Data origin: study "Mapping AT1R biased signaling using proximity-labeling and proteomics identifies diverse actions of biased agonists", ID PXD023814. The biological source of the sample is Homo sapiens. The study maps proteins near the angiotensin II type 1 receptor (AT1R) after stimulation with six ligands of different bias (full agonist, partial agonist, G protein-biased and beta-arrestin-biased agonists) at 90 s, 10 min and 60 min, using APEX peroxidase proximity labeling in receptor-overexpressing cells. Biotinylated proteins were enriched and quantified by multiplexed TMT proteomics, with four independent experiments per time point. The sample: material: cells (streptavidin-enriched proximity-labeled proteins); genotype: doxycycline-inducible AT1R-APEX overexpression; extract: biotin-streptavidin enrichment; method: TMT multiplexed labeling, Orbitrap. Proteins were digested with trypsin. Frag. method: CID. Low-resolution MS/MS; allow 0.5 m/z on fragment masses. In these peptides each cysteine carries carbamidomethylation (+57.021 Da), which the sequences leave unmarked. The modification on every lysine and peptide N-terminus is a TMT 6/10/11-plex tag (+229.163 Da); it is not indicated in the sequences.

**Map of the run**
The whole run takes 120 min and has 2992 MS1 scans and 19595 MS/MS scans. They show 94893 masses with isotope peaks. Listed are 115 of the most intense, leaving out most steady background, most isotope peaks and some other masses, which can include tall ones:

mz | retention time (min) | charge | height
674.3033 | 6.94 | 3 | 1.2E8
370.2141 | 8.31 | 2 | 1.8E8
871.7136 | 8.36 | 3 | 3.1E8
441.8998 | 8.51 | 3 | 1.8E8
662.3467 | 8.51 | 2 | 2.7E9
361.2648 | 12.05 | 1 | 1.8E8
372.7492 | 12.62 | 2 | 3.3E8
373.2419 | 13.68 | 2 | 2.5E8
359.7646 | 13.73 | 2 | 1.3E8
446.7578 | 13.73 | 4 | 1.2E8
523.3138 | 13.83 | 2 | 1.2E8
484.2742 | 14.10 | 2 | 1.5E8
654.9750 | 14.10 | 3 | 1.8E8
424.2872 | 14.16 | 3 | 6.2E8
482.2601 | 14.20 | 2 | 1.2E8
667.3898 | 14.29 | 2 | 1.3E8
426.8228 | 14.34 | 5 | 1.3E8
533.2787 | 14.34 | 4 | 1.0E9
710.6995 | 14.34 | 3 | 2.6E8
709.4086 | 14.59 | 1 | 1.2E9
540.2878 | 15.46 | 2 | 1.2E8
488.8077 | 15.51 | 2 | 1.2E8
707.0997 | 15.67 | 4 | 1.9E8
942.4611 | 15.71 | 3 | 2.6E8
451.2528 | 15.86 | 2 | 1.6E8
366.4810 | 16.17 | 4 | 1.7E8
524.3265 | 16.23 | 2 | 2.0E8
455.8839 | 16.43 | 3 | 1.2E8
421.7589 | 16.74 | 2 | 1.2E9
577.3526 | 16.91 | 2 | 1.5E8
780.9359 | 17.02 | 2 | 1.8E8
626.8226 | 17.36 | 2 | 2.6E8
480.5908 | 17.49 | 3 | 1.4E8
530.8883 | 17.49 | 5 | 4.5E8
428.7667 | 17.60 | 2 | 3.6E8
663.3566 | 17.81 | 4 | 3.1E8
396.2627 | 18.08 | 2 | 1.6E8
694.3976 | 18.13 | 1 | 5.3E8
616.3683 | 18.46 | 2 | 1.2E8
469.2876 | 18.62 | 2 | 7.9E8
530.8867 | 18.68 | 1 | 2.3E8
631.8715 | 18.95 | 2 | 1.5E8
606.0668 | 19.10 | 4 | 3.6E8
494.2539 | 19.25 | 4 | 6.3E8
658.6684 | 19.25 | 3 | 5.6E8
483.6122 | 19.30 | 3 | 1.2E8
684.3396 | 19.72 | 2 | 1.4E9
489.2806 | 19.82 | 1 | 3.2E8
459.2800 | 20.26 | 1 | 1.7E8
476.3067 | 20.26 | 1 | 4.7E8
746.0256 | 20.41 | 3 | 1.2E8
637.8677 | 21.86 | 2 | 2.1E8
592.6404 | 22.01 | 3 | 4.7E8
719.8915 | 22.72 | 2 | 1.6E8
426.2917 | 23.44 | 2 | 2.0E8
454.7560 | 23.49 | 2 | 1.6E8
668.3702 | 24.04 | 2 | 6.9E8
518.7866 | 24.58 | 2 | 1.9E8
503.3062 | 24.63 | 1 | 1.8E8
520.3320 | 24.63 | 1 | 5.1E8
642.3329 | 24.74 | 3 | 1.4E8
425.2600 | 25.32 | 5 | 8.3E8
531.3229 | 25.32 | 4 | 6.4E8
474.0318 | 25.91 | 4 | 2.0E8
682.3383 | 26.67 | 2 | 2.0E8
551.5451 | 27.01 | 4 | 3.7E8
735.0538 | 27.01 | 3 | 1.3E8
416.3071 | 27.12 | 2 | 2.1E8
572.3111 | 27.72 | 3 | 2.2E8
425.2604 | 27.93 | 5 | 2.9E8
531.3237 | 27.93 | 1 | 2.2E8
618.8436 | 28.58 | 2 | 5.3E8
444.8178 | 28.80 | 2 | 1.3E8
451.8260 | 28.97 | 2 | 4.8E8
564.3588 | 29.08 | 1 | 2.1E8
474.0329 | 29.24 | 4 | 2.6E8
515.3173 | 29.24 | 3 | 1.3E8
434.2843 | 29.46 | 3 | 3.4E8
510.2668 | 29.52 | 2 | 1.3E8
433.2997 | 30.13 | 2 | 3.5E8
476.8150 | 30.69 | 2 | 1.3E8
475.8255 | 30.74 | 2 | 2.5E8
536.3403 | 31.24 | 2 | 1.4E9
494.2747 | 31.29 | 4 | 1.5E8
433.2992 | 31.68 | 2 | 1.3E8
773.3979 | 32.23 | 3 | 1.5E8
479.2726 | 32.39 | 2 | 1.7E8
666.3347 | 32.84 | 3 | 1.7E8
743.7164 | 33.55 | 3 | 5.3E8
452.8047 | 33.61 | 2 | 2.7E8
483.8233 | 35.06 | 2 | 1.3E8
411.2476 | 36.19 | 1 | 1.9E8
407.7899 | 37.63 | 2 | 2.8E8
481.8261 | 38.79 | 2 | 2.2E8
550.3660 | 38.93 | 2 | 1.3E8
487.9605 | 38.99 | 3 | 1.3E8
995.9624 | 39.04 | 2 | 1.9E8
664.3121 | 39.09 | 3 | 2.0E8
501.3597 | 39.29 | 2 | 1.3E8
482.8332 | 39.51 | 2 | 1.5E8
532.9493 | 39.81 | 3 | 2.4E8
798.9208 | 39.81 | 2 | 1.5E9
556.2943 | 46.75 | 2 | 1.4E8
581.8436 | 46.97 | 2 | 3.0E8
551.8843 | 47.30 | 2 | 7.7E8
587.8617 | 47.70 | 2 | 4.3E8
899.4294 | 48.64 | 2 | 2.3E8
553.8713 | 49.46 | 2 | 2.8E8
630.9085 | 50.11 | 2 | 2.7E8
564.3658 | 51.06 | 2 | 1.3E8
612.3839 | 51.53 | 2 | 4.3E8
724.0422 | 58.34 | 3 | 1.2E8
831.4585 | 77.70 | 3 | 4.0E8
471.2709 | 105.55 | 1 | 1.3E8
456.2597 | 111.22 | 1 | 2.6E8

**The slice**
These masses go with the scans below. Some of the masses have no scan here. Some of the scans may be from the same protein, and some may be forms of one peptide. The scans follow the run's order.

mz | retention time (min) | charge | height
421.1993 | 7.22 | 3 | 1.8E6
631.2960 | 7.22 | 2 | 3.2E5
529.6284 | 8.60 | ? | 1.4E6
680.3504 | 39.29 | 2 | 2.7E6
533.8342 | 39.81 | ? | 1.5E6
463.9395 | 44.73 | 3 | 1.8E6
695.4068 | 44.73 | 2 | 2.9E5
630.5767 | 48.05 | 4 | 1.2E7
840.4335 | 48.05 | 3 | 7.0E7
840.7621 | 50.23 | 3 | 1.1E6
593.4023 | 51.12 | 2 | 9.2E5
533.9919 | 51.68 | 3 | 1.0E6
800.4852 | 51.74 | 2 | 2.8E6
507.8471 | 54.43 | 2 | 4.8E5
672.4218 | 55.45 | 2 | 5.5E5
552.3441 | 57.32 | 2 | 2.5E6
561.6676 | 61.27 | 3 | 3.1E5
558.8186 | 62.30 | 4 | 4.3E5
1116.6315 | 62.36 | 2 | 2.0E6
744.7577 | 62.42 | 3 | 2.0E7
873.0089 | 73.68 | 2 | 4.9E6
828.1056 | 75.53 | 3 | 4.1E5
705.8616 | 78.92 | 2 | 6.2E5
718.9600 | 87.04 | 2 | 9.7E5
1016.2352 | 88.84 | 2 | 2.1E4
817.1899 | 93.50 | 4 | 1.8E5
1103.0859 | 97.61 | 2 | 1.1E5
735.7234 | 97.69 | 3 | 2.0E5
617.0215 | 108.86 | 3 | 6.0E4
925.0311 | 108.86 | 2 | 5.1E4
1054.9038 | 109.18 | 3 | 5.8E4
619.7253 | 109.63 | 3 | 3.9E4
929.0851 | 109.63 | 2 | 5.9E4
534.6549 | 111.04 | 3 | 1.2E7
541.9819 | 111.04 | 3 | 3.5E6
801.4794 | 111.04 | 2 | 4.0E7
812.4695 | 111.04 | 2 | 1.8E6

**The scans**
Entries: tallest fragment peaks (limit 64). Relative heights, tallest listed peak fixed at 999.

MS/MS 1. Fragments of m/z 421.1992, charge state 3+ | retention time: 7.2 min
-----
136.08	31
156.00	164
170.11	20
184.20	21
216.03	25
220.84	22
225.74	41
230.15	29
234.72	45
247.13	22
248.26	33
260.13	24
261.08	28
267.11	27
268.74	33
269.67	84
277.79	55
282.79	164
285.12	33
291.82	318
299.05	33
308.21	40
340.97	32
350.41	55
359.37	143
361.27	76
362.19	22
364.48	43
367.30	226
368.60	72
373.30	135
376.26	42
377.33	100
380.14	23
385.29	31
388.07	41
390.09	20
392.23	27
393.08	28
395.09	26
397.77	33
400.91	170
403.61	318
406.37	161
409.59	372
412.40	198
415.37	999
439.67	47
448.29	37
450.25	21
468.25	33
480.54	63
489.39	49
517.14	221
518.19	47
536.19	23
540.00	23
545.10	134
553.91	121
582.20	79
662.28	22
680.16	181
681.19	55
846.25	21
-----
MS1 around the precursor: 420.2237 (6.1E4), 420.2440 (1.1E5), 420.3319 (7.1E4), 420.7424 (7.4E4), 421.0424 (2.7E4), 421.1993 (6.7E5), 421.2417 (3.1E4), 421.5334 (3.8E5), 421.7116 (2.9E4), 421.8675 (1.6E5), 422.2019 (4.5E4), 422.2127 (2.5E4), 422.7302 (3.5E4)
Fragment annotation: y1 +H = 156.00 | y2 +E = 285.12 | y4 +TM = 517.14 | y5 +Y = 680.16 | y6 2+ +N = 397.77 | y7 2+ +T = 448.29 | b1 +H = 367.30 | b2 +T = 468.25 | b3 +N = 582.20 | b3 2+ = 291.82 | b4 2+ +Y = 373.30 | b7 2+ +TME = 553.91 | b2-H2O = 450.25 | b7-H2O 2+ or b7-NH3 2+ = 545.10 | p-H2O 3+ = 415.37 | Y immonium = 136.08 | y4 M+1 = 518.19 | y5 M+1 = 681.19
Best candidate: HTNYTMEH [0.99]
Source protein: Alpha-actinin-4 (ACTN4, O43707) (or a close relative)

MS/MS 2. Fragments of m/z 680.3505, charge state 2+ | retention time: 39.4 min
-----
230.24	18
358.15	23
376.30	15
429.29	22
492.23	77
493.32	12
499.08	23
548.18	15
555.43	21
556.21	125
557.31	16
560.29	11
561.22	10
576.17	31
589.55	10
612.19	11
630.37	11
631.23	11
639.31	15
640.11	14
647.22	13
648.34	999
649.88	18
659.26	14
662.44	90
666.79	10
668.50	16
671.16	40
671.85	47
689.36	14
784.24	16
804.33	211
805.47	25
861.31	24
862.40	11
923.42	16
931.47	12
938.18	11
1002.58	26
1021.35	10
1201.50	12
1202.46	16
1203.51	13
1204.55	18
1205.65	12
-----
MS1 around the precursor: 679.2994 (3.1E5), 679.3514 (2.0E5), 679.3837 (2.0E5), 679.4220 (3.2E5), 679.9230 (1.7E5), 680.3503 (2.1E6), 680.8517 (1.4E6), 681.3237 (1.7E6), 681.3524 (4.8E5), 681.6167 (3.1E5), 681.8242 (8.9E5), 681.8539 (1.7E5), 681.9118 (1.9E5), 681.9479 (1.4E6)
Fragment annotation: y4 = 556.21 | y5 +D = 671.16 | y8 +AFI = 1002.58 | b1 +Q = 358.15 | b2 +A = 429.29 | b3 +F = 576.17 | b4 +I = 689.36 | b5 +D = 804.33 | y4 M+1 = 557.31 | b5 M+1 = 805.47
Best candidate: QAFIDFM(ox)SR [0.99]
Source protein: Alpha-actinin-4 (ACTN4, O43707) (or a close relative)

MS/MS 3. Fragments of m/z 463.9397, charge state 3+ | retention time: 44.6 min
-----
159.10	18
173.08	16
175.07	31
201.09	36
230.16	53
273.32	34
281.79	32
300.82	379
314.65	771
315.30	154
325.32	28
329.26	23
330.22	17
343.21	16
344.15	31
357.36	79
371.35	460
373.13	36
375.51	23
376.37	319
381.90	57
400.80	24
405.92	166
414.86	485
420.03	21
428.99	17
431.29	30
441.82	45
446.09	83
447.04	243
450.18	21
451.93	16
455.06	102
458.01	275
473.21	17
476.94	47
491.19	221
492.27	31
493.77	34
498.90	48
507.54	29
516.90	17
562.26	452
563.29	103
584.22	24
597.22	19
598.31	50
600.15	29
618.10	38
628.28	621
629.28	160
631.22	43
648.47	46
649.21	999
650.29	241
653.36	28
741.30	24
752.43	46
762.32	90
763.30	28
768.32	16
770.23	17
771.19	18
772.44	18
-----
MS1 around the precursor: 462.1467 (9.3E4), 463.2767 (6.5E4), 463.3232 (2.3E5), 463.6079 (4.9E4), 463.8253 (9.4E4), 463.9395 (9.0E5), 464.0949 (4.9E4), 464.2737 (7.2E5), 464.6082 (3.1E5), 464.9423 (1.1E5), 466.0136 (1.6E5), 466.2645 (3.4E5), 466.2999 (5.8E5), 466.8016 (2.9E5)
Fragment annotation: y1 +K = 376.37 | y2 +W = 562.26 | y3 +S = 649.21 | y4 +I = 762.32 | y4 2+ = 381.90 | y5 2+ +H = 450.18 | y5 3+ = 300.82 | b1 +N = 344.15 | b2 +F = 491.19 | b3 +H = 628.28 | b3 2+ = 314.65 | b4 +I = 741.30 | b4 2+ = 371.35 | b5 2+ +S = 414.86 | b5-H2O 2+ = 405.92 | p-H2O 3+ = 458.01 | b2 M+1 = 492.27 | y2 M+1 = 563.29 | b3 M+1 = 629.28 | y3 M+1 = 650.29 | y4 M+1 = 763.30
Best candidate: NFHISWK [0.99]
Source protein: Alpha-actinin-4 (ACTN4, O43707) (or a close relative)

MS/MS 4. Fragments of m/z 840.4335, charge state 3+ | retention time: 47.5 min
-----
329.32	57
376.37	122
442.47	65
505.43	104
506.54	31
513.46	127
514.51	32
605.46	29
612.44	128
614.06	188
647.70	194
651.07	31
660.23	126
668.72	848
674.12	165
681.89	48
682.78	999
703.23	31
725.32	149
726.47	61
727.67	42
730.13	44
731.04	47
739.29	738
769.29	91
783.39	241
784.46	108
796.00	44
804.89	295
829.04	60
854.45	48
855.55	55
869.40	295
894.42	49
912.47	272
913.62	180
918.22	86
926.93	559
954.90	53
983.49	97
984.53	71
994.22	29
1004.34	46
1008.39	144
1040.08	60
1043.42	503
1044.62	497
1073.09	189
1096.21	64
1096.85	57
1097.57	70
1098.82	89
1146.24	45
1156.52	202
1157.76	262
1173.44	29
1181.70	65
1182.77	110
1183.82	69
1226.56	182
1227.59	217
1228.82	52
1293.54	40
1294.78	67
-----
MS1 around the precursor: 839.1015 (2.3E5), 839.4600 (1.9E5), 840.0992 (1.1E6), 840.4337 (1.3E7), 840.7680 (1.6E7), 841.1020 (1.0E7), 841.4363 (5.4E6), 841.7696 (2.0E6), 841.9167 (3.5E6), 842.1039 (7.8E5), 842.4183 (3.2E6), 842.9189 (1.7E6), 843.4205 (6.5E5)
Fragment annotation: y1 +K = 376.37 | y2 +E = 505.43 | y3 +Y = 668.72 | y4 +D = 783.39 | y5 +E = 912.47 | y6 +M = 1043.42 | y7 +L = 1156.52 | y8 +H = 1293.54 | y8 2+ = 647.70 | y10 2+ +NE = 769.29 | y16 2+ = 1096.21 | b1 +V = 329.32 | b2 +L = 442.47 | b3 +A = 513.46 | b4 +V = 612.44 | b6 +NQ = 854.45 | b7 +E = 983.49 | b8 +N = 1097.57 | b9 +E = 1226.56 | b9 2+ = 614.06 | b10 2+ +H = 682.78 | b11 2+ +L = 739.29 | b12 2+ +M = 804.89 | b13 2+ +E = 869.40 | b14 2+ +D = 926.93 | b15 2+ +Y = 1008.39 | y5-H2O = 894.42 | y2 M+1 = 506.54 | b3 M+1 = 514.51 | y4 M+1 = 784.46 | y5 M+1 = 913.62 | b7 M+1 = 984.53
Best candidate: VLAVNQENEHLMEDYEK [0.99]
Source protein: Alpha-actinin-4 (ACTN4, O43707)

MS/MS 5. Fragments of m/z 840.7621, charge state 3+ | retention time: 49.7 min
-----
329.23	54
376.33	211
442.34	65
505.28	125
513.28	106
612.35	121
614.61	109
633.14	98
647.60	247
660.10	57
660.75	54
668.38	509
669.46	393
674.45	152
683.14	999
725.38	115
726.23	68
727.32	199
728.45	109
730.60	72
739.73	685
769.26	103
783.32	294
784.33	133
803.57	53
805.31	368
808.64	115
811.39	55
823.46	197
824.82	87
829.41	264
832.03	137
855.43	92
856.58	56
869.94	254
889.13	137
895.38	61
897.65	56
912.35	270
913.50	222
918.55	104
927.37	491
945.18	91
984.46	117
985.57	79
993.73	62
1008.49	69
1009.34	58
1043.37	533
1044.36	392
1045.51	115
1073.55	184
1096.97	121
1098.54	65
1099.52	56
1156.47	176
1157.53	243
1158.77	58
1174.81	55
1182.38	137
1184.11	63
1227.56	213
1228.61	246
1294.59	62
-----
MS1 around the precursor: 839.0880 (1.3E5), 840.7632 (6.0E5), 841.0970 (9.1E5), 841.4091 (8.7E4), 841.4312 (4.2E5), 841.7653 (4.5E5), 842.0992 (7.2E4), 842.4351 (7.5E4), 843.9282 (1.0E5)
Relative to scan 4, this peptide measures about 0.99 Da heavier. Shared peaks include scan 4's y2, y3, y4, y5, y6, y7, y8 2+ and y10 2+.
Fragment annotation: y1 +K = 376.33 | y2 +E = 505.28 | y3 +Y = 668.38 | y4 +D = 783.32 | y5 +E = 912.35 | y6 +M = 1043.37 | y7 +L = 1156.47 | y8 2+ +H = 647.60 | y10 2+ +NE = 769.26 | y16 2+ = 1096.97 | b1 +V = 329.23 | b2 +L = 442.34 | b3 +A = 513.28 | b4 +V = 612.35 | b5 +N(deam) = 727.32 | b6 +Q = 855.43 | b7 +E = 984.46 | b8 +N = 1098.54 | b9 +E = 1227.56 | b9 2+ = 614.61 | b10 2+ +H = 683.14 | b11 2+ +L = 739.73 | b12 2+ +M = 805.31 | b14 2+ +ED = 927.37 | b15 2+ +Y = 1008.49 | y5-NH3 = 895.38 | b5 M+1 = 728.45 | y4 M+1 = 784.33 | b6 M+1 = 856.58 | b7 M+1 = 985.57 | y6 M+1 = 1044.36 | b8 M+1 = 1099.52
Best candidate: VLAVN(deam)QENEHLMEDYEK [0.85]; or VLAVNQ(deam)ENEHLMEDYEK [0.10]
The doubt is over which residue is modified.
Source protein: Alpha-actinin-4 (ACTN4, O43707)

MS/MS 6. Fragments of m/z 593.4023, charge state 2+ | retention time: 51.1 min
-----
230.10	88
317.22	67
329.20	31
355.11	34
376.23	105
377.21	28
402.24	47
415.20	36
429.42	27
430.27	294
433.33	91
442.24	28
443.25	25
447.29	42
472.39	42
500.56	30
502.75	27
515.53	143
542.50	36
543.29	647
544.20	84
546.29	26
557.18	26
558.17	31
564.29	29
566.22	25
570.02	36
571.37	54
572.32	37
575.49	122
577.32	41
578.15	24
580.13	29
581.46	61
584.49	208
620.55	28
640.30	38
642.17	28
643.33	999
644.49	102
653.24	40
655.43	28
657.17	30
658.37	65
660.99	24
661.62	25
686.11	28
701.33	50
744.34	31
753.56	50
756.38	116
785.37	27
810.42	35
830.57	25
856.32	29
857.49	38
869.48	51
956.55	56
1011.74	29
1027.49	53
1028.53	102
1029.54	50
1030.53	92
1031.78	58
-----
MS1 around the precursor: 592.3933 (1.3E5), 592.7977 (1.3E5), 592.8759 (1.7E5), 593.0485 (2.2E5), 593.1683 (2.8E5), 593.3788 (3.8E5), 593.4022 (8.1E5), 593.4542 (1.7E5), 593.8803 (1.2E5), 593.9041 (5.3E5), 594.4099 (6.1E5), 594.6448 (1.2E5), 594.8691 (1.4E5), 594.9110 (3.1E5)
Fragment annotation: y1 +K = 376.23 | y2 +G = 433.33 | y3 +L = 546.29 | y4 +P = 643.33 | y5 +I = 756.38 | y6 +L = 869.48 | b1 +S = 317.22 | b2 +L = 430.27 | b3 +I = 543.29 | b4 +P = 640.30 | b5 +L = 753.56 | b6 +G = 810.42 | y2-H2O = 415.20 | a2 = 402.24 | a3 = 515.53 | p-H2O 2+ = 584.49 | y1 M+1 = 377.21 | b3 M+1 = 544.20 | y4 M+1 = 644.49
Best candidate: SLIPLGK [0.90]; or SLLPLGK [0.10]
Mass alone cannot separate the I and L versions.
Source protein: Lipopolysaccharide-responsive and beige-like anchor protein (LRBA, P50851) (or a close relative)

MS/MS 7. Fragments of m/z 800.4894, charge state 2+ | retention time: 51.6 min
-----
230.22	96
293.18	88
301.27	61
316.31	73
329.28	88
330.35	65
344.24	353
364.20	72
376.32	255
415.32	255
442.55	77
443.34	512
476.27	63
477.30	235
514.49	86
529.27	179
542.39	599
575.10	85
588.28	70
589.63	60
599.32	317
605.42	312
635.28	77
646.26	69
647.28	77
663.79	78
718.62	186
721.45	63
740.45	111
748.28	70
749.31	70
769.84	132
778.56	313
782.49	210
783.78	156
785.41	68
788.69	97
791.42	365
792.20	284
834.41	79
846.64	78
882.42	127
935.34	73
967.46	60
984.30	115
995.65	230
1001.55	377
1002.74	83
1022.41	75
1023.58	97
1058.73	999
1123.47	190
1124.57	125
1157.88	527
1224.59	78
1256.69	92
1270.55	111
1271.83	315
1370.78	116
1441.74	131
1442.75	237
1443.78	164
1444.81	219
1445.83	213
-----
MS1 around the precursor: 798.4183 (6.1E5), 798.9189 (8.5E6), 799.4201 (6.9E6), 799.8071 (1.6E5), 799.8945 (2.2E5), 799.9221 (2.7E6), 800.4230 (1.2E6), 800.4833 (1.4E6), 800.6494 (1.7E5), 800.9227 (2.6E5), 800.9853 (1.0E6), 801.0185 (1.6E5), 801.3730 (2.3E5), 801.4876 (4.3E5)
Fragment annotation: y1 +K = 376.32 | y2 +T = 477.30 | y3 +Q = 605.42 | y4 +I = 718.62 | y6 +PW = 1001.55 | y7 +G = 1058.73 | y8 +V = 1157.88 | y9 +V = 1256.69 | b1 +N = 344.24 | b2 +V = 443.34 | b3 +V = 542.39 | b4 +G = 599.32 | b6 +PW = 882.42 | b7 +I = 995.65 | b8 +Q = 1123.47 | b9 +T = 1224.59 | y3-NH3 = 588.28 | a1 = 316.31 | a2 = 415.32 | a3 = 514.49 | p-H2O 2+ = 791.42 | y6 M+1 = 1002.74 | b8 M+1 = 1124.57
Best candidate: NVVGPWIQTK [0.90]
Source protein: Alpha-actinin-4 (ACTN4, O43707)

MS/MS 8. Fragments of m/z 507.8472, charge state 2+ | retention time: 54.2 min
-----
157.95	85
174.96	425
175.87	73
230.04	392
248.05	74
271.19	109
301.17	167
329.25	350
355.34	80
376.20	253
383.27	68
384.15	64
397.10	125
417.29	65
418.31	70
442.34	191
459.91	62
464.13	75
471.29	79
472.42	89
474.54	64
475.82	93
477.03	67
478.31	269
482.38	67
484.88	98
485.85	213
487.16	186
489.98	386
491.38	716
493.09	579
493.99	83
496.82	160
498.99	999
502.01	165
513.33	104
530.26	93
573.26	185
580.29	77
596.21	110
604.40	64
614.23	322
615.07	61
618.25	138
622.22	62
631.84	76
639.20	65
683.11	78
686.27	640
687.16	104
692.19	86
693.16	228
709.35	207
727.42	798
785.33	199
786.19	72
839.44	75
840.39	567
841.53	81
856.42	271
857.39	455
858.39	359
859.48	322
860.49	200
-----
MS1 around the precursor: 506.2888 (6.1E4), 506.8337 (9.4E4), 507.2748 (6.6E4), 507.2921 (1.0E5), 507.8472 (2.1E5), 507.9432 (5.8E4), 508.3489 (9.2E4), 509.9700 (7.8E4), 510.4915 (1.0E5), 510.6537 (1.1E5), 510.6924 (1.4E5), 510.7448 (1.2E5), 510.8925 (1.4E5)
Fragment annotation: y1 +R = 174.96 | y4 +TLL = 502.01 | y5 +A = 573.26 | y6 +I = 686.27 | b1 +V = 329.25 | b2 +I = 442.34 | b3 +A = 513.33 | b4 +T = 614.23 | b5 +L = 727.42 | b6 +L = 840.39 | y1-NH3 = 157.95 | y3-H2O = 383.27 | b4-H2O = 596.21 | b5-H2O = 709.35 | a1 = 301.17 | p-H2O 2+ = 498.99 | b4 M+1 = 615.07 | y6 M+1 = 687.16 | b6 M+1 = 841.53
Best candidate: VIATLLR [0.90]; or VLATILR [0.10]
Mass alone cannot separate the I and L versions.
Source protein: Lipopolysaccharide-responsive and beige-like anchor protein (LRBA, P50851) (or a close relative)

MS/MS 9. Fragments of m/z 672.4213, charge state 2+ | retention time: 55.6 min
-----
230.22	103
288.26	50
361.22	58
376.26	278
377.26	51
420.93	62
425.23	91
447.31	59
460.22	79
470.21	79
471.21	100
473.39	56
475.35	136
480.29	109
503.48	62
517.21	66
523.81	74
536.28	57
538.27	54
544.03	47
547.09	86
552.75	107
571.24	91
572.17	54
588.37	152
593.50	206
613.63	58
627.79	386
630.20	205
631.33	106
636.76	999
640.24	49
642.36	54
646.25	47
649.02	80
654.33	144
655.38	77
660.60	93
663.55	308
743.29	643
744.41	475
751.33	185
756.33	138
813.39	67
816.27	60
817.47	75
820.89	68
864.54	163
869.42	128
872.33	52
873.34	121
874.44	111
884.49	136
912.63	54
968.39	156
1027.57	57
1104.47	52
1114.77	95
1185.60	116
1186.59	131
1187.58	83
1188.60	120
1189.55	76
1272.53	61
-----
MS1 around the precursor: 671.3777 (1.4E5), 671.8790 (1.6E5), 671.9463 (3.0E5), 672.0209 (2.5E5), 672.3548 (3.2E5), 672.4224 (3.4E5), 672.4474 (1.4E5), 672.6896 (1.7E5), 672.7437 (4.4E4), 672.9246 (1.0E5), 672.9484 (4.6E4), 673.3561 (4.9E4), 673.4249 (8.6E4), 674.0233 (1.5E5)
Fragment annotation: y1 +K = 376.26 | y2 +V = 475.35 | y3 +L = 588.37 | y4 +Y = 751.33 | y5 +L = 864.54 | y6 +Y = 1027.57 | b2 +SY = 480.29 | b3 +L = 593.50 | b4 +Y = 756.33 | b5 +L = 869.42 | b6 +V = 968.39 | p-H2O 2+ = 663.55 | y1 M+1 = 377.26
Best candidate: SYLYLVK [0.99]
Source protein: Unconventional myosin-Ic (MYO1C, O00159)

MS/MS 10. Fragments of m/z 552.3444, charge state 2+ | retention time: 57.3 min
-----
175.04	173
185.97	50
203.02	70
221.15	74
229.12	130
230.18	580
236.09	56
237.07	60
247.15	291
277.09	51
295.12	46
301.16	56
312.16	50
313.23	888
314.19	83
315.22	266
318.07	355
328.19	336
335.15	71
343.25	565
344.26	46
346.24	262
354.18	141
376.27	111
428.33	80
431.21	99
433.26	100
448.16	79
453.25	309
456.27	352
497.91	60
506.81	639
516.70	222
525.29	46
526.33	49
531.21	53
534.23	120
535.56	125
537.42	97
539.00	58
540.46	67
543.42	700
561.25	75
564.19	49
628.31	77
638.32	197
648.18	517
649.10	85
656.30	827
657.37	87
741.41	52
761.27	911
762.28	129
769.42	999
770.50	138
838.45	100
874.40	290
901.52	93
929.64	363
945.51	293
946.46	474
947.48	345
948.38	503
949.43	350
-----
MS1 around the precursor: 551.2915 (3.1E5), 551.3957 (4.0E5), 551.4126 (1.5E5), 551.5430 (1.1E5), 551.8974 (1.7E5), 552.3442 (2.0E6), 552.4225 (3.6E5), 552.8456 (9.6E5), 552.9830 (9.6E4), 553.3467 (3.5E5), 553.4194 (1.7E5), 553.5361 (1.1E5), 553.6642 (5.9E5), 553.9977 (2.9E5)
Fragment annotation: y1 +R = 175.04 | y2 +C = 335.15 | y3 +I = 448.16 | y4 +L = 561.25 | y5 +S = 648.18 | y6 +I = 761.27 | b1 +L = 343.25 | b2 +I = 456.27 | b4 +SL = 656.30 | b5 +I = 769.42 | b6 +C = 929.64 | y3-NH3 = 431.21 | b3-H2O = 525.29 | b4-H2O = 638.32 | a1 = 315.22 | a2 = 428.33 | a4 = 628.31 | a5 = 741.41 | a6 = 901.52 | y5 M+1 = 649.10 | b4 M+1 = 657.37 | y6 M+1 = 762.28 | b5 M+1 = 770.50
Best candidate: LISLICR [0.99]
Source protein: Podocalyxin (PODXL, O00592)

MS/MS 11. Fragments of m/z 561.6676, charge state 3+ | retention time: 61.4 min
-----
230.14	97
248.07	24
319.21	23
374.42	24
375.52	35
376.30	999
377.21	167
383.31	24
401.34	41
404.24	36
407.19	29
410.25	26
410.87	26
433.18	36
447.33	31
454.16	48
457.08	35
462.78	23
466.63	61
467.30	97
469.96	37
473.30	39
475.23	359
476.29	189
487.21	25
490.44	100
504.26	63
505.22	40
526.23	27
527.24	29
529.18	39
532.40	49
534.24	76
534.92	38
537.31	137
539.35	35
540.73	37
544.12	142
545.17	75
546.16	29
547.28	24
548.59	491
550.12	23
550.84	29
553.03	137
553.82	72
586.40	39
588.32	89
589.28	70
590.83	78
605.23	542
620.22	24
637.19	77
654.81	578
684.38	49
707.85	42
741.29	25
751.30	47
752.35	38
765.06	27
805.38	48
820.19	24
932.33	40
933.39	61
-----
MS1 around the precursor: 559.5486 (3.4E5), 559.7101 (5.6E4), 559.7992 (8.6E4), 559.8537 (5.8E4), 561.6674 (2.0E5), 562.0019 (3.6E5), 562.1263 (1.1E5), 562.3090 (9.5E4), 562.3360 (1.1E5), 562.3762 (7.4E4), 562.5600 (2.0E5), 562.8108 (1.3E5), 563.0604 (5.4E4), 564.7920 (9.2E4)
Relative to scan 9, the neutral mass is about 339.15 Da heavier. The peaks in common include scan 9's y1, y2, y3 and y4. Shifted by that mass: scan 9's b3 to 932.33 (b6 here).
Fragment annotation: y1 +K = 376.30 | y2 +V = 475.23 | y3 +L = 588.32 | y4 +Y = 751.30 | b6 = 932.33 | b7 2+ +Y = 548.59 | b8 2+ +L = 605.23 | b9 2+ +V = 654.81 | y1 M+1 = 377.21
Best candidate: NPQSYLYLVK [0.95]
Source protein: Unconventional myosin-Ic (MYO1C, O00159)

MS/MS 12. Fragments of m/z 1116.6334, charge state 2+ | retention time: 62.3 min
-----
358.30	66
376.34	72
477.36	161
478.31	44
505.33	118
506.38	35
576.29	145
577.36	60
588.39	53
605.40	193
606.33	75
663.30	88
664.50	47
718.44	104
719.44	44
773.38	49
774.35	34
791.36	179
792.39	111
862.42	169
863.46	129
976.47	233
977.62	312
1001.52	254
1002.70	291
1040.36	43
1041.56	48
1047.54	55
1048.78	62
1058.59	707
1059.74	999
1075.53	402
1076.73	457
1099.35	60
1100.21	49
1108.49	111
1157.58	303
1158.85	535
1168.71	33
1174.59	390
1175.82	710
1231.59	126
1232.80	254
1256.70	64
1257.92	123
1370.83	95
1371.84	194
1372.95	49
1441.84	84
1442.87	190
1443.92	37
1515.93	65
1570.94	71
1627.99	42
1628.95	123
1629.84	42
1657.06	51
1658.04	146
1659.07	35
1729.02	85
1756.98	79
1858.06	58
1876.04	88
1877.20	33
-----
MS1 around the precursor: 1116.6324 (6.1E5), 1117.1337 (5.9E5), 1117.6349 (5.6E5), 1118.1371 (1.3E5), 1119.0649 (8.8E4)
Compared with scan 7, this peptide measures about 632.29 Da heavier. Recurring here: that scan's y1, y3, y4, y6, y7, y8 and y9. Moved by the same mass: that scan's b1 to 976.47 (b7 here), b2 to 1075.53 (b8 here), b3 to 1174.59 (b9 here), b4 to 1231.59 (b10 here), b7 to 1627.99 (b13 here).
Fragment annotation: y1 +K = 376.34 | y3 +QT = 605.40 | y4 +I = 718.44 | y6 +PW = 1001.52 | y7 +G = 1058.59 | y8 +V = 1157.58 | y9 +V = 1256.70 | y10 +N = 1370.83 | y11 +A = 1441.84 | b2 +QF = 505.33 | b3 +A = 576.29 | b4 +S = 663.30 | b5 +Q = 791.36 | b6 +A = 862.42 | b7 +N = 976.47 | b8 +V = 1075.53 | b9 +V = 1174.59 | b10 +G = 1231.59 | b13 +PWI = 1627.99 | y3-NH3 = 588.39 | y7-NH3 = 1041.56 | y15-NH3 = 1858.06 | b5-H2O = 773.38 | a8 = 1047.54 | y2 or a2 = 477.36 | p-NH3 2+ = 1108.49 | b2 M+1 = 506.38 | b3 M+1 = 577.36 | y3 M+1 = 606.33 | b4 M+1 = 664.50 | y4 M+1 = 719.44 | b5 M+1 = 792.39
Best candidate: QFASQANVVGPWIQTK [0.99]
Source protein: Alpha-actinin-4 (ACTN4, O43707)

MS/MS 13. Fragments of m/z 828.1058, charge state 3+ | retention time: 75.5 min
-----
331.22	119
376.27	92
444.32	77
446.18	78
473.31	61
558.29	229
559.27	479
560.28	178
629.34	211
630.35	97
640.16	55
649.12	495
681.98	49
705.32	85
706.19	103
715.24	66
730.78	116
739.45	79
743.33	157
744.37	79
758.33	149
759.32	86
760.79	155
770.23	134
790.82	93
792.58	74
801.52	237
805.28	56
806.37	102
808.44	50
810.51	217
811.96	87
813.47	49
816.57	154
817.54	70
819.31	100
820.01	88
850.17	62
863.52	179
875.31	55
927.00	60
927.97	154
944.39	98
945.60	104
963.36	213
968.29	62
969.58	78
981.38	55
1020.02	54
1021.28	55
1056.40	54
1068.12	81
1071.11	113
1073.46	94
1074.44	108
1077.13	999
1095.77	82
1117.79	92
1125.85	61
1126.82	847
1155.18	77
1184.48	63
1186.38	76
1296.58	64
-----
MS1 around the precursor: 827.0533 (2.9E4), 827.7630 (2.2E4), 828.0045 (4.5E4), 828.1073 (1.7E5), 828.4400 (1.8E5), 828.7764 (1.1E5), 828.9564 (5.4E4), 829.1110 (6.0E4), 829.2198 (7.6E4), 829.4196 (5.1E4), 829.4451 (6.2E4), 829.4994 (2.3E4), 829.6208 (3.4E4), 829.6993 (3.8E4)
Fragment annotation: y3 +VGR = 331.22 | y4 +L = 444.32 | y5 +N = 558.29 | y6 +A = 629.34 | y7 +E = 758.33 | y9 +DA = 944.39 | y10 +E = 1073.46 | b2 +SE = 446.18 | b3 +I = 559.27 | b5 +PS = 743.33 | b10 = 1296.58 | b10 2+ = 649.12 | b16 2+ = 963.36 | b17 2+ +N = 1020.02 | b11 2+ or y13-H2O 2+ = 705.32 | b3 M+1 = 560.28 | y6 M+1 = 630.35 | b5 M+1 = 744.37 | y7 M+1 = 759.32
Best candidate: SEIPSPQSQLLEDAEANLVGR [0.99]
Source protein: Isoform 3 of Neurabin-1 (PPP1R9A, Q9ULJ8-3) (or a close relative)

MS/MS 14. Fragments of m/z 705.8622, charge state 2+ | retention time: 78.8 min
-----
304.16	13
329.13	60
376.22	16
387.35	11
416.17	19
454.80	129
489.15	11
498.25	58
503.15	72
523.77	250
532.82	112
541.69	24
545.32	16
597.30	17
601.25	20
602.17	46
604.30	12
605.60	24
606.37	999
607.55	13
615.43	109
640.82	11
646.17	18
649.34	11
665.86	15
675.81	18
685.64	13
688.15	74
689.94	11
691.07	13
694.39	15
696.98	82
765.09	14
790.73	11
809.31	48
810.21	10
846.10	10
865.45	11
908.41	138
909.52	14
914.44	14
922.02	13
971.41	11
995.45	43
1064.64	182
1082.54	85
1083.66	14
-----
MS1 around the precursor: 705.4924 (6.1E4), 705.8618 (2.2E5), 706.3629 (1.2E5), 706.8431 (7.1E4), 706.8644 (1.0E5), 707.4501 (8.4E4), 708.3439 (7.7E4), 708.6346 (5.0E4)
Fragment annotation: y2 +FY = 329.13 | y4 +SS = 503.15 | y5 +V = 602.17 | b5 = 809.31 | b6 +V = 908.41 | b7 +S = 995.45 | b8 +S = 1082.54 | b8-H2O = 1064.64 | p-H2O 2+ = 696.98 | b5 M+1 = 810.21 | b6 M+1 = 909.52 | b8 M+1 = 1083.66
Best candidate: AIMTYVSSFY [0.99]
Source protein: Alpha-actinin-4 (ACTN4, O43707) (or a close relative)

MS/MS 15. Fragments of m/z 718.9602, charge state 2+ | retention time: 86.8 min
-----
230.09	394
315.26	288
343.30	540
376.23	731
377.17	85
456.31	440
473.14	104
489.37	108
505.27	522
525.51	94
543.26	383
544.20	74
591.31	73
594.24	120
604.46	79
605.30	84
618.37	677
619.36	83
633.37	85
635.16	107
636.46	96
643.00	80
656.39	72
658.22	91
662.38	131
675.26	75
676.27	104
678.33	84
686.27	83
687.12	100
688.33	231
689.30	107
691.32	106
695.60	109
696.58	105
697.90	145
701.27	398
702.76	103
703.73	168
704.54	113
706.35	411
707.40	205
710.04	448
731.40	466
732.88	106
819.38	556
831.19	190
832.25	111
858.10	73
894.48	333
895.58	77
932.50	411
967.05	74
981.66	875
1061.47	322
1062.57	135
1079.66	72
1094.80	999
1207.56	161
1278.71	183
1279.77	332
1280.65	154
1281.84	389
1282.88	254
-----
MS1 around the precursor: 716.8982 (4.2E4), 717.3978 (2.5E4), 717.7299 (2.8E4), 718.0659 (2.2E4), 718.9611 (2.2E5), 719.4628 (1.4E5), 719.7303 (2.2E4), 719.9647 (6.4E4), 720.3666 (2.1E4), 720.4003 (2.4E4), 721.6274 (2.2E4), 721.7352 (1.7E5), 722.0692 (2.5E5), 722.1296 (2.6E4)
Fragment annotation: y1 +K = 376.23 | y2 +E = 505.27 | y3 +L = 618.37 | y4 +L = 731.40 | y5 +Y = 894.48 | y6 +S = 981.66 | y7 +L = 1094.80 | b1 +I = 343.30 | b2 +L = 456.31 | b3 +S = 543.26 | b4 +Y = 706.35 | b5 +L = 819.38 | b6 +L = 932.50 | b7 +E = 1061.47 | b4-H2O = 688.33 | a1 = 315.26 | p-H2O 2+ = 710.04 | y1 M+1 = 377.17 | b3 M+1 = 544.20 | y3 M+1 = 619.36 | b4-H2O M+1 = 689.30 | b4 M+1 = 707.40 | y5 M+1 = 895.58 | b7 M+1 = 1062.57
Best candidate: ILSYLLEK [0.98]
Source protein: Unconventional myosin-Ic (MYO1C, O00159) (or a close relative)

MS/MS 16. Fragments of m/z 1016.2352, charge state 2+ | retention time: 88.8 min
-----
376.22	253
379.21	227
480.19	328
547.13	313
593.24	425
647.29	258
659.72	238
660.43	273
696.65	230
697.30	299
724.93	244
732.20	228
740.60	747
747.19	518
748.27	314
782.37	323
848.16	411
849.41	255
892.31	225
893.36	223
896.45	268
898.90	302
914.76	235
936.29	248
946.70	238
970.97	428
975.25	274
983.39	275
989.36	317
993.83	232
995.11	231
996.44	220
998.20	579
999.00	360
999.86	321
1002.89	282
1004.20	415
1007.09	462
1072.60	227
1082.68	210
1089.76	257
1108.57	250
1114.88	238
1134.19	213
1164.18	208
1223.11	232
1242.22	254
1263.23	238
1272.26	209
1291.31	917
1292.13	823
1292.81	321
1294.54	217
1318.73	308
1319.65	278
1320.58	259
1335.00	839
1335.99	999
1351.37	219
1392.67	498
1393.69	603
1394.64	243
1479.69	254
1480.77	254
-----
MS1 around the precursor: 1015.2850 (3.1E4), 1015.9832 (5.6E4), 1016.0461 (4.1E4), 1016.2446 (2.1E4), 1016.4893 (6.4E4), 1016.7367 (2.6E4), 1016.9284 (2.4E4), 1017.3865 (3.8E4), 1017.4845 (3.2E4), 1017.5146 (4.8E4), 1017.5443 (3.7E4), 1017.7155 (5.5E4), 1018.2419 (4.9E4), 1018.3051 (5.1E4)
Fragment annotation: -
Best candidate: unidentified

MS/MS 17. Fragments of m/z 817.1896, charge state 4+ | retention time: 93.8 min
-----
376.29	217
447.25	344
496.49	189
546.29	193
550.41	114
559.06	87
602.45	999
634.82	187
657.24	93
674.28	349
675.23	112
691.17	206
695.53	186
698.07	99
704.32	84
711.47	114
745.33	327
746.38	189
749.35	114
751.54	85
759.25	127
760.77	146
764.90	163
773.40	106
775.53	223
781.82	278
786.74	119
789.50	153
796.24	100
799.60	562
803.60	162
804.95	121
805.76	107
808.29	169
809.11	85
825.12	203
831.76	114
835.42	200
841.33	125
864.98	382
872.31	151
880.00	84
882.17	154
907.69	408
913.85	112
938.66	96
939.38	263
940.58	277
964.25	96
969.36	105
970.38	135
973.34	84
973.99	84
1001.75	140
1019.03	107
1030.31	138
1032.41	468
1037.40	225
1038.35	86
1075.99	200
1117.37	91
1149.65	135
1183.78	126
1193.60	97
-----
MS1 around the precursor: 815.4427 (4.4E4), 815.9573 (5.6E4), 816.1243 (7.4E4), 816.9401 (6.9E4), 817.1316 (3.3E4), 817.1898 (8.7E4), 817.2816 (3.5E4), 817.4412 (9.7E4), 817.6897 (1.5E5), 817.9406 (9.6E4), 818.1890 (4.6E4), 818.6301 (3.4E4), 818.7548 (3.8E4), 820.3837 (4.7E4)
Fragment annotation: y1 +K = 376.29 | y2 +A = 447.25 | y3 +V = 546.29 | y4 +Q = 674.28 | y5 +A = 745.33 | y7 +SH = 969.36 | y10 2+ +CIF = 695.53 | y16 2+ = 1032.41 | b6 2+ = 602.45 | b8 2+ +MS = 711.47 | b9 2+ +Q = 775.53 | b10 2+ +V = 825.12 | b13 2+ +LDC = 1019.03 | b18 3+ = 864.98 | b19 3+ +Q = 907.69 | y4 M+1 = 675.23 | y5 M+1 = 746.38
Best candidate: EQFKPDMSQVLDCIFSHAQVAK [0.99]
Source protein: Acetyl-CoA carboxylase 2 (ACACB, O00763)

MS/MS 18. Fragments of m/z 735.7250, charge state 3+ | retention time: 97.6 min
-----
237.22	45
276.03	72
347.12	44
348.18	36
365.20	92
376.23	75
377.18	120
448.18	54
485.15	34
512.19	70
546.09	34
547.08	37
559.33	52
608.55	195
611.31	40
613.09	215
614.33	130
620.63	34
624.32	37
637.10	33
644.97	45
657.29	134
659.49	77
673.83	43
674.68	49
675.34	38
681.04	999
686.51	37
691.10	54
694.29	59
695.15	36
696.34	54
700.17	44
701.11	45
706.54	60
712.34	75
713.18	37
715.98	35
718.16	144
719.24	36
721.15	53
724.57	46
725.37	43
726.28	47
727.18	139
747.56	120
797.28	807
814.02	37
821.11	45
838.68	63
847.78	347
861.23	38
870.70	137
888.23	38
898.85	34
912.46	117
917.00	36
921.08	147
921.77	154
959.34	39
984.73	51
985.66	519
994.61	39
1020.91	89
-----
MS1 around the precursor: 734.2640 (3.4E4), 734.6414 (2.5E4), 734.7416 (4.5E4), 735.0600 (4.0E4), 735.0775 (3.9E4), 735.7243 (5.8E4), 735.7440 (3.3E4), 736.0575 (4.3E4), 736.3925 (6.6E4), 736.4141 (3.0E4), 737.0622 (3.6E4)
Fragment annotation: y2 +AF = 237.22 | y3 +Q = 365.20 | y4 +F = 512.19 | y5 +T = 613.09 | y6 +V = 712.34 | y12 2+ = 659.49 | b12 2+ = 747.56 | b13 2+ +V = 797.28 | b14 2+ +T = 847.78 | b15 2+ +F = 921.08 | b17 2+ +QA = 1020.91 | y3-H2O = 347.12 | y6-H2O = 694.29 | b15-NH3 2+ or b15-H2O 2+ = 912.46 | y6 M+1 = 713.18
Best candidate: IMSLVDPNHSGLVTFQAF [0.99]
Source protein: Alpha-actinin-4 (ACTN4, O43707)

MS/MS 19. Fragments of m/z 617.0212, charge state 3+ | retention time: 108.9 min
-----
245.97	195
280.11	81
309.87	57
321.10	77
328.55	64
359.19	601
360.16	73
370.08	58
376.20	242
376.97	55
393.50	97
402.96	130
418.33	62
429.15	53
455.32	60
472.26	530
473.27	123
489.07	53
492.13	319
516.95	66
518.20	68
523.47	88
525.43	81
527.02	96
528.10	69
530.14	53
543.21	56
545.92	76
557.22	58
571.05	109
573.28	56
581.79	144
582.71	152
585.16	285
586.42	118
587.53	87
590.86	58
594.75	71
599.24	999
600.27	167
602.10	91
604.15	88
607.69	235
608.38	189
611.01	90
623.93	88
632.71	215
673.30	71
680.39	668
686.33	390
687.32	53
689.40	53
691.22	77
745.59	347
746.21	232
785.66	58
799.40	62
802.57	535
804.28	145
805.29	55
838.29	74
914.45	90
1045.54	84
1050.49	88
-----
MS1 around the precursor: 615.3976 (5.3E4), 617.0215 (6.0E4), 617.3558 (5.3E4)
Fragment annotation: y2 +AR = 245.97 | y3 +L = 359.19 | y4 +L = 472.26 | y5 +L = 585.16 | y6 +T = 686.33 | y7 +L = 799.40 | y8 +D = 914.45 | y9 +M = 1045.54 | y9 2+ = 523.47 | b4 = 604.15 | b5 +S = 691.22 | b6 +L = 804.28 | b8 +MD = 1050.49 | b9 2+ +L = 582.71 | b10 2+ +T = 632.71 | b11 2+ +L = 689.40 | b12 2+ +L = 745.59 | b13 2+ +L = 802.57 | b5-H2O = 673.30 | b9-H2O 2+ = 573.28 | b11-H2O 2+ = 680.39 | p-H2O 3+ = 611.01 | y3 M+1 = 360.16 | y4 M+1 = 473.27 | y6 M+1 = 687.32 | b6 M+1 = 805.29
Best candidate: AAMTSLMDLTLLLAR [0.99]
Source protein: Tubulin-specific chaperone D (TBCD, Q9BTW9)

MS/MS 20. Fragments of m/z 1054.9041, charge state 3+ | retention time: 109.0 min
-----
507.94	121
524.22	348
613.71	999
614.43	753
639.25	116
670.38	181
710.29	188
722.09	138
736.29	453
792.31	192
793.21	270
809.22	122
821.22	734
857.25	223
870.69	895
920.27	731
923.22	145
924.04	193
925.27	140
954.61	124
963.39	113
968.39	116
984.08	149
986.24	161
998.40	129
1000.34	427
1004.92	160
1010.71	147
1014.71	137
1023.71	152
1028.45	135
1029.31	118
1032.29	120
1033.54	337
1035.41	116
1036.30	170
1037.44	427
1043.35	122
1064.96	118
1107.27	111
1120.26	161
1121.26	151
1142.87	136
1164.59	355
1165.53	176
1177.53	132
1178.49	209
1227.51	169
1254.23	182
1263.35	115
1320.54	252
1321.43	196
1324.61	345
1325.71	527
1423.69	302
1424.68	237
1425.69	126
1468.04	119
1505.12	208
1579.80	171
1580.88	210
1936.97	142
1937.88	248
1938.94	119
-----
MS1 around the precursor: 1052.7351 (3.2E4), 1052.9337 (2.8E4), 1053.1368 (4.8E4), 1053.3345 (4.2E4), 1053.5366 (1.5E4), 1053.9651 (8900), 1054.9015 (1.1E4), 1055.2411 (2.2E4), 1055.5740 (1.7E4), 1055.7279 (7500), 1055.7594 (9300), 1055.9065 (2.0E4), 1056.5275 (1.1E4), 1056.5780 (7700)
Fragment annotation: y4 = 524.22 | y5 +D = 639.25 | y6 +A = 710.29 | y7 +V = 809.22 | y8 +N = 923.22 | y9 +L = 1036.30 | y11 +GA = 1164.59 | y12 +C = 1324.61 | y13 +V = 1423.69 | y15 +GV = 1579.80 | y18 +IML = 1936.97 | b5 = 1014.71 | b5 2+ = 507.94 | b7 2+ +PD = 613.71 | b8 2+ +I = 670.38 | b9 2+ +M = 736.29 | b11 2+ +LG = 821.22 | b12 2+ +V = 870.69 | b13 2+ +V = 920.27 | b14 2+ +C = 1000.34 | b15 2+ +G = 1028.45 | b18 2+ +ALN = 1177.53 | b19 2+ +V = 1227.51 | b21 2+ +AD = 1320.54 | y7-NH3 or b10 2+ = 792.31 | y11 M+1 = 1165.53 | y13 M+1 = 1424.68 | y15 M+1 = 1580.88
Best candidate: VQAEKPDIMLGVVCGALNVADAMFR [0.99]
Source protein: Acetyl-CoA carboxylase 2 (ACACB, O00763)

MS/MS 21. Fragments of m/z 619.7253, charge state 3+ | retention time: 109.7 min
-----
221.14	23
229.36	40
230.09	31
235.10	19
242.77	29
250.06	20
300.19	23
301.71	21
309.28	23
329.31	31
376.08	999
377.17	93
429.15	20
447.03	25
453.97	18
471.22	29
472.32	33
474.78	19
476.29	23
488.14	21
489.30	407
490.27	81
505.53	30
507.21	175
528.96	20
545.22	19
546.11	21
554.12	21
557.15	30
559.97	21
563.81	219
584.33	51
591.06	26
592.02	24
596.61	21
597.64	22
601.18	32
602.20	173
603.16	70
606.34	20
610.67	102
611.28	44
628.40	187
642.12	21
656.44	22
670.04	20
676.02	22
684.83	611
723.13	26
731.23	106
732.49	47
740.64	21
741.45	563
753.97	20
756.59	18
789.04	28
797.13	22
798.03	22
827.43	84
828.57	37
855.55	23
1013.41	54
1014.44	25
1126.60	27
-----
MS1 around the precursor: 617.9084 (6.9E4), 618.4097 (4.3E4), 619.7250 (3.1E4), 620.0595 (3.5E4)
Fragment annotation: y1 +K = 376.08 | y2 +L = 489.30 | y3 +L = 602.20 | y4 +E = 731.23 | b6 = 827.43 | b7 +W = 1013.41 | b8 +L = 1126.60 | b8 2+ = 563.81 | b9 2+ +E = 628.40 | b10 2+ +L = 684.83 | b11 2+ +L = 741.45 | y2-H2O = 471.22 | y3-H2O = 584.33 | y1 M+1 = 377.17 | y2 M+1 = 490.27 | y3 M+1 = 603.16 | b6 M+1 = 828.57 | b7 M+1 = 1014.44
Best candidate: VSLGQLWLELLK [0.99]
Source protein: Terminal uridylyltransferase 4 (TUT4, Q5TAX3)

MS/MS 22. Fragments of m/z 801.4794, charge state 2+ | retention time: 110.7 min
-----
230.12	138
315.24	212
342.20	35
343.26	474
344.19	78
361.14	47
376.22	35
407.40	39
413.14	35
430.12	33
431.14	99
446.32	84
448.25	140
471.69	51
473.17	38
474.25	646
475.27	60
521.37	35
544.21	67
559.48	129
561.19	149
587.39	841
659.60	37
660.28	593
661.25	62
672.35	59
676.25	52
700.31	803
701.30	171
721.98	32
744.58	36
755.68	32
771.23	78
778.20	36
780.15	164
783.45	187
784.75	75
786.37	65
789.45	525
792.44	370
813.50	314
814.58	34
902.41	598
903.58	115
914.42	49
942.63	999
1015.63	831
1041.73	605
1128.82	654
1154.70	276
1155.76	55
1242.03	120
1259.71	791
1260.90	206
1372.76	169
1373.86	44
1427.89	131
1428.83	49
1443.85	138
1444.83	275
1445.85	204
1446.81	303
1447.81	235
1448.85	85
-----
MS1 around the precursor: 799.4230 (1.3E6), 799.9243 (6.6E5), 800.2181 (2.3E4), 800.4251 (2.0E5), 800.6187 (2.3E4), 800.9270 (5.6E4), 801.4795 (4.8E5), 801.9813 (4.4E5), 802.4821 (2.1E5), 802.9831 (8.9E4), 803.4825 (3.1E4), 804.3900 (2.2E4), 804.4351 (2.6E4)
Fragment annotation: y3 +GER = 361.14 | y4 +S = 448.25 | y5 +I = 561.19 | y6 +V = 660.28 | y7 +E = 789.45 | y8 +L = 902.41 | y9 +L = 1015.63 | y10 +L = 1128.82 | y11 +M = 1259.71 | b1 +L = 343.26 | b2 +M = 474.25 | b3 +L = 587.39 | b4 +L = 700.31 | b5 +L = 813.50 | b6 +E = 942.63 | b7 +V = 1041.73 | b8 +I = 1154.70 | b11 +SGE = 1427.89 | y4-H2O = 430.12 | y4-NH3 = 431.14 | y5-NH3 = 544.21 | a1 = 315.24 | a2 = 446.32 | a3 = 559.48 | a4 = 672.35 | p-H2O 2+ = 792.44 | b2 M+1 = 475.27 | y6 M+1 = 661.25 | b4 M+1 = 701.30 | b5 M+1 = 814.58 | y8 M+1 = 903.58 | b8 M+1 = 1155.76 | y11 M+1 = 1260.90 | b11 M+1 = 1428.83
Best candidate: LMLLLEVISGER [0.99]
Source protein: Alpha-actinin-4 (ACTN4, O43707) (or a close relative)

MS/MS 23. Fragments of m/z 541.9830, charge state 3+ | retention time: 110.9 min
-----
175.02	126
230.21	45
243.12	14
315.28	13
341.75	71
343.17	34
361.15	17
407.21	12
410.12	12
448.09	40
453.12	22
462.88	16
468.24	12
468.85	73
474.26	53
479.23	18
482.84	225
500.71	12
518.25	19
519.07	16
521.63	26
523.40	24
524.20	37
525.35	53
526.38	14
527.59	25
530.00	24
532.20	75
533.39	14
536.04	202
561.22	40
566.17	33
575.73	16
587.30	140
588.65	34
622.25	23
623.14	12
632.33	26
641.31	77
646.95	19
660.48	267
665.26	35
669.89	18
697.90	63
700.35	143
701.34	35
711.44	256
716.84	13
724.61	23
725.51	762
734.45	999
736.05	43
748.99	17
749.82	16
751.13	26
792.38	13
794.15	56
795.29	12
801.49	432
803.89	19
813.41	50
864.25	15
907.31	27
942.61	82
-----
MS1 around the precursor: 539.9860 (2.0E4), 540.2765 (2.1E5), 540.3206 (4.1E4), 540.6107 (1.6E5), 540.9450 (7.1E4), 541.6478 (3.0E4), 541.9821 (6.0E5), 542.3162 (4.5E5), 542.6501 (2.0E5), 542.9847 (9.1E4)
Relative to scan 22, the neutral mass is about 21.98 Da heavier. The peaks in common include that scan's b1, b2, b3, b4, b5, y4 and y5.
Fragment annotation: y1 +R = 175.02 | y4 +SGE = 448.09 | y5 +I = 561.22 | y11 2+ = 641.31 | b1 +L = 343.17 | b2 +M = 474.26 | b3 +L = 587.30 | b4 +L = 700.35 | b5 +L = 813.41 | b6 2+ +E(na) = 482.84 | b7 2+ +V = 532.20 | b11 2+ = 725.51 | y6 or b10 2+ = 660.48 | p-H2O 3+ = 536.04 | b4 M+1 = 701.34
Best candidate: LMLLLEVISGER, carrying a sodium ion in place of a proton (+21.982 Da) at an undetermined site [0.90]
Source protein: Alpha-actinin-4 (ACTN4, O43707) (or a close relative)

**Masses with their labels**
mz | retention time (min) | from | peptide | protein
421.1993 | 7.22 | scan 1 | HTNYTMEH | ACTN4 (or a close relative)
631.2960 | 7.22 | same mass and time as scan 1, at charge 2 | HTNYTMEH | ACTN4 (or a close relative)
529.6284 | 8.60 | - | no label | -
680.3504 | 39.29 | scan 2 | QAFIDFM(ox)SR | ACTN4 (or a close relative)
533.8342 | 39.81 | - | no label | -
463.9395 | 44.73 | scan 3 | NFHISWK | ACTN4 (or a close relative)
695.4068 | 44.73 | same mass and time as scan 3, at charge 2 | NFHISWK | ACTN4 (or a close relative)
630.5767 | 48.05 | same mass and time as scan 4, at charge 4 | VLAVNQENEHLMEDYEK | ACTN4
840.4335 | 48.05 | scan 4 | VLAVNQENEHLMEDYEK | ACTN4
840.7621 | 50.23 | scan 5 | VLAVN(deam)QENEHLMEDYEK (site uncertain) | ACTN4
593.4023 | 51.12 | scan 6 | SLIPLGK | LRBA (or a close relative)
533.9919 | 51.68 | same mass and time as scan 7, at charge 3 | NVVGPWIQTK | ACTN4
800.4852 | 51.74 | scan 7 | NVVGPWIQTK | ACTN4
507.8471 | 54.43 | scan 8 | VIATLLR | LRBA (or a close relative)
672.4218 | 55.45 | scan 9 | SYLYLVK | MYO1C
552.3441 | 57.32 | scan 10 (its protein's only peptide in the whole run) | LISLICR | PODXL (rests on one peptide)
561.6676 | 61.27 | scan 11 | NPQSYLYLVK | MYO1C
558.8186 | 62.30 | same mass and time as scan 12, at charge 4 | QFASQANVVGPWIQTK | ACTN4
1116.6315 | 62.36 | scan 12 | QFASQANVVGPWIQTK | ACTN4
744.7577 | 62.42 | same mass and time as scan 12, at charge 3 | QFASQANVVGPWIQTK | ACTN4
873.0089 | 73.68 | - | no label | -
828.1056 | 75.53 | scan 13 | SEIPSPQSQLLEDAEANLVGR | PPP1R9A (or a close relative)
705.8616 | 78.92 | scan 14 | AIMTYVSSFY | ACTN4 (or a close relative)
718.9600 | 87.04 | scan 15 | ILSYLLEK | MYO1C (or a close relative)
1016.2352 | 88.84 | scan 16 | no label | -
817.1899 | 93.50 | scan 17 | EQFKPDMSQVLDCIFSHAQVAK | ACACB
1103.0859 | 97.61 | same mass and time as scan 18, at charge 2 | IMSLVDPNHSGLVTFQAF | ACTN4
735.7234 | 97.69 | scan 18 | IMSLVDPNHSGLVTFQAF | ACTN4
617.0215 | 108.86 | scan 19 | AAMTSLMDLTLLLAR | TBCD
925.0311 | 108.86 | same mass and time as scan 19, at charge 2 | AAMTSLMDLTLLLAR | TBCD
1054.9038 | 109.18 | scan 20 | VQAEKPDIMLGVVCGALNVADAMFR | ACACB
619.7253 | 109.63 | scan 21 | VSLGQLWLELLK | TUT4
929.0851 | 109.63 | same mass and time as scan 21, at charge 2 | VSLGQLWLELLK | TUT4
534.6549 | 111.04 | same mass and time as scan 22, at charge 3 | LMLLLEVISGER | ACTN4 (or a close relative)
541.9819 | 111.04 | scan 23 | LMLLLEVISGER plus a sodium ion in place of a proton (+21.982 Da), site not determined | ACTN4 (or a close relative)
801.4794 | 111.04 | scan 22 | LMLLLEVISGER | ACTN4 (or a close relative)
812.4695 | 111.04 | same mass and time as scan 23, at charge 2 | LMLLLEVISGER, carrying a sodium ion in place of a proton (+21.982 Da) at an undetermined site | ACTN4 (or a close relative)

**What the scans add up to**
- Scans 1, 2, 3, 4, 5, 7, 12, 14, 18, 22 and 23: 9 peptides of Alpha-actinin-4 (ACTN4, O43707). These scans cover residues 84-95, 187-193, 256-265, 284-300, 653-668, 724-731 and 814-837 of its 911 residues. 5 of the peptides could also come from a close relative.
- Scans 6 and 8: 2 peptides of Lipopolysaccharide-responsive and beige-like anchor protein (LRBA, P50851). These scans cover residues 821-827 and 1477-1483 of its 2863 residues. Each could also come from a close relative.
- Scans 9, 11 and 15: 3 peptides of Unconventional myosin-Ic (MYO1C, O00159). These scans cover residues 217-224 and 260-269 of its 1063 residues. 1 of the peptides could also come from a close relative.
- Scans 17 and 20: 2 peptides of Acetyl-CoA carboxylase 2 (ACACB, O00763). These scans cover residues 764-788 and 1158-1179 of its 2458 residues.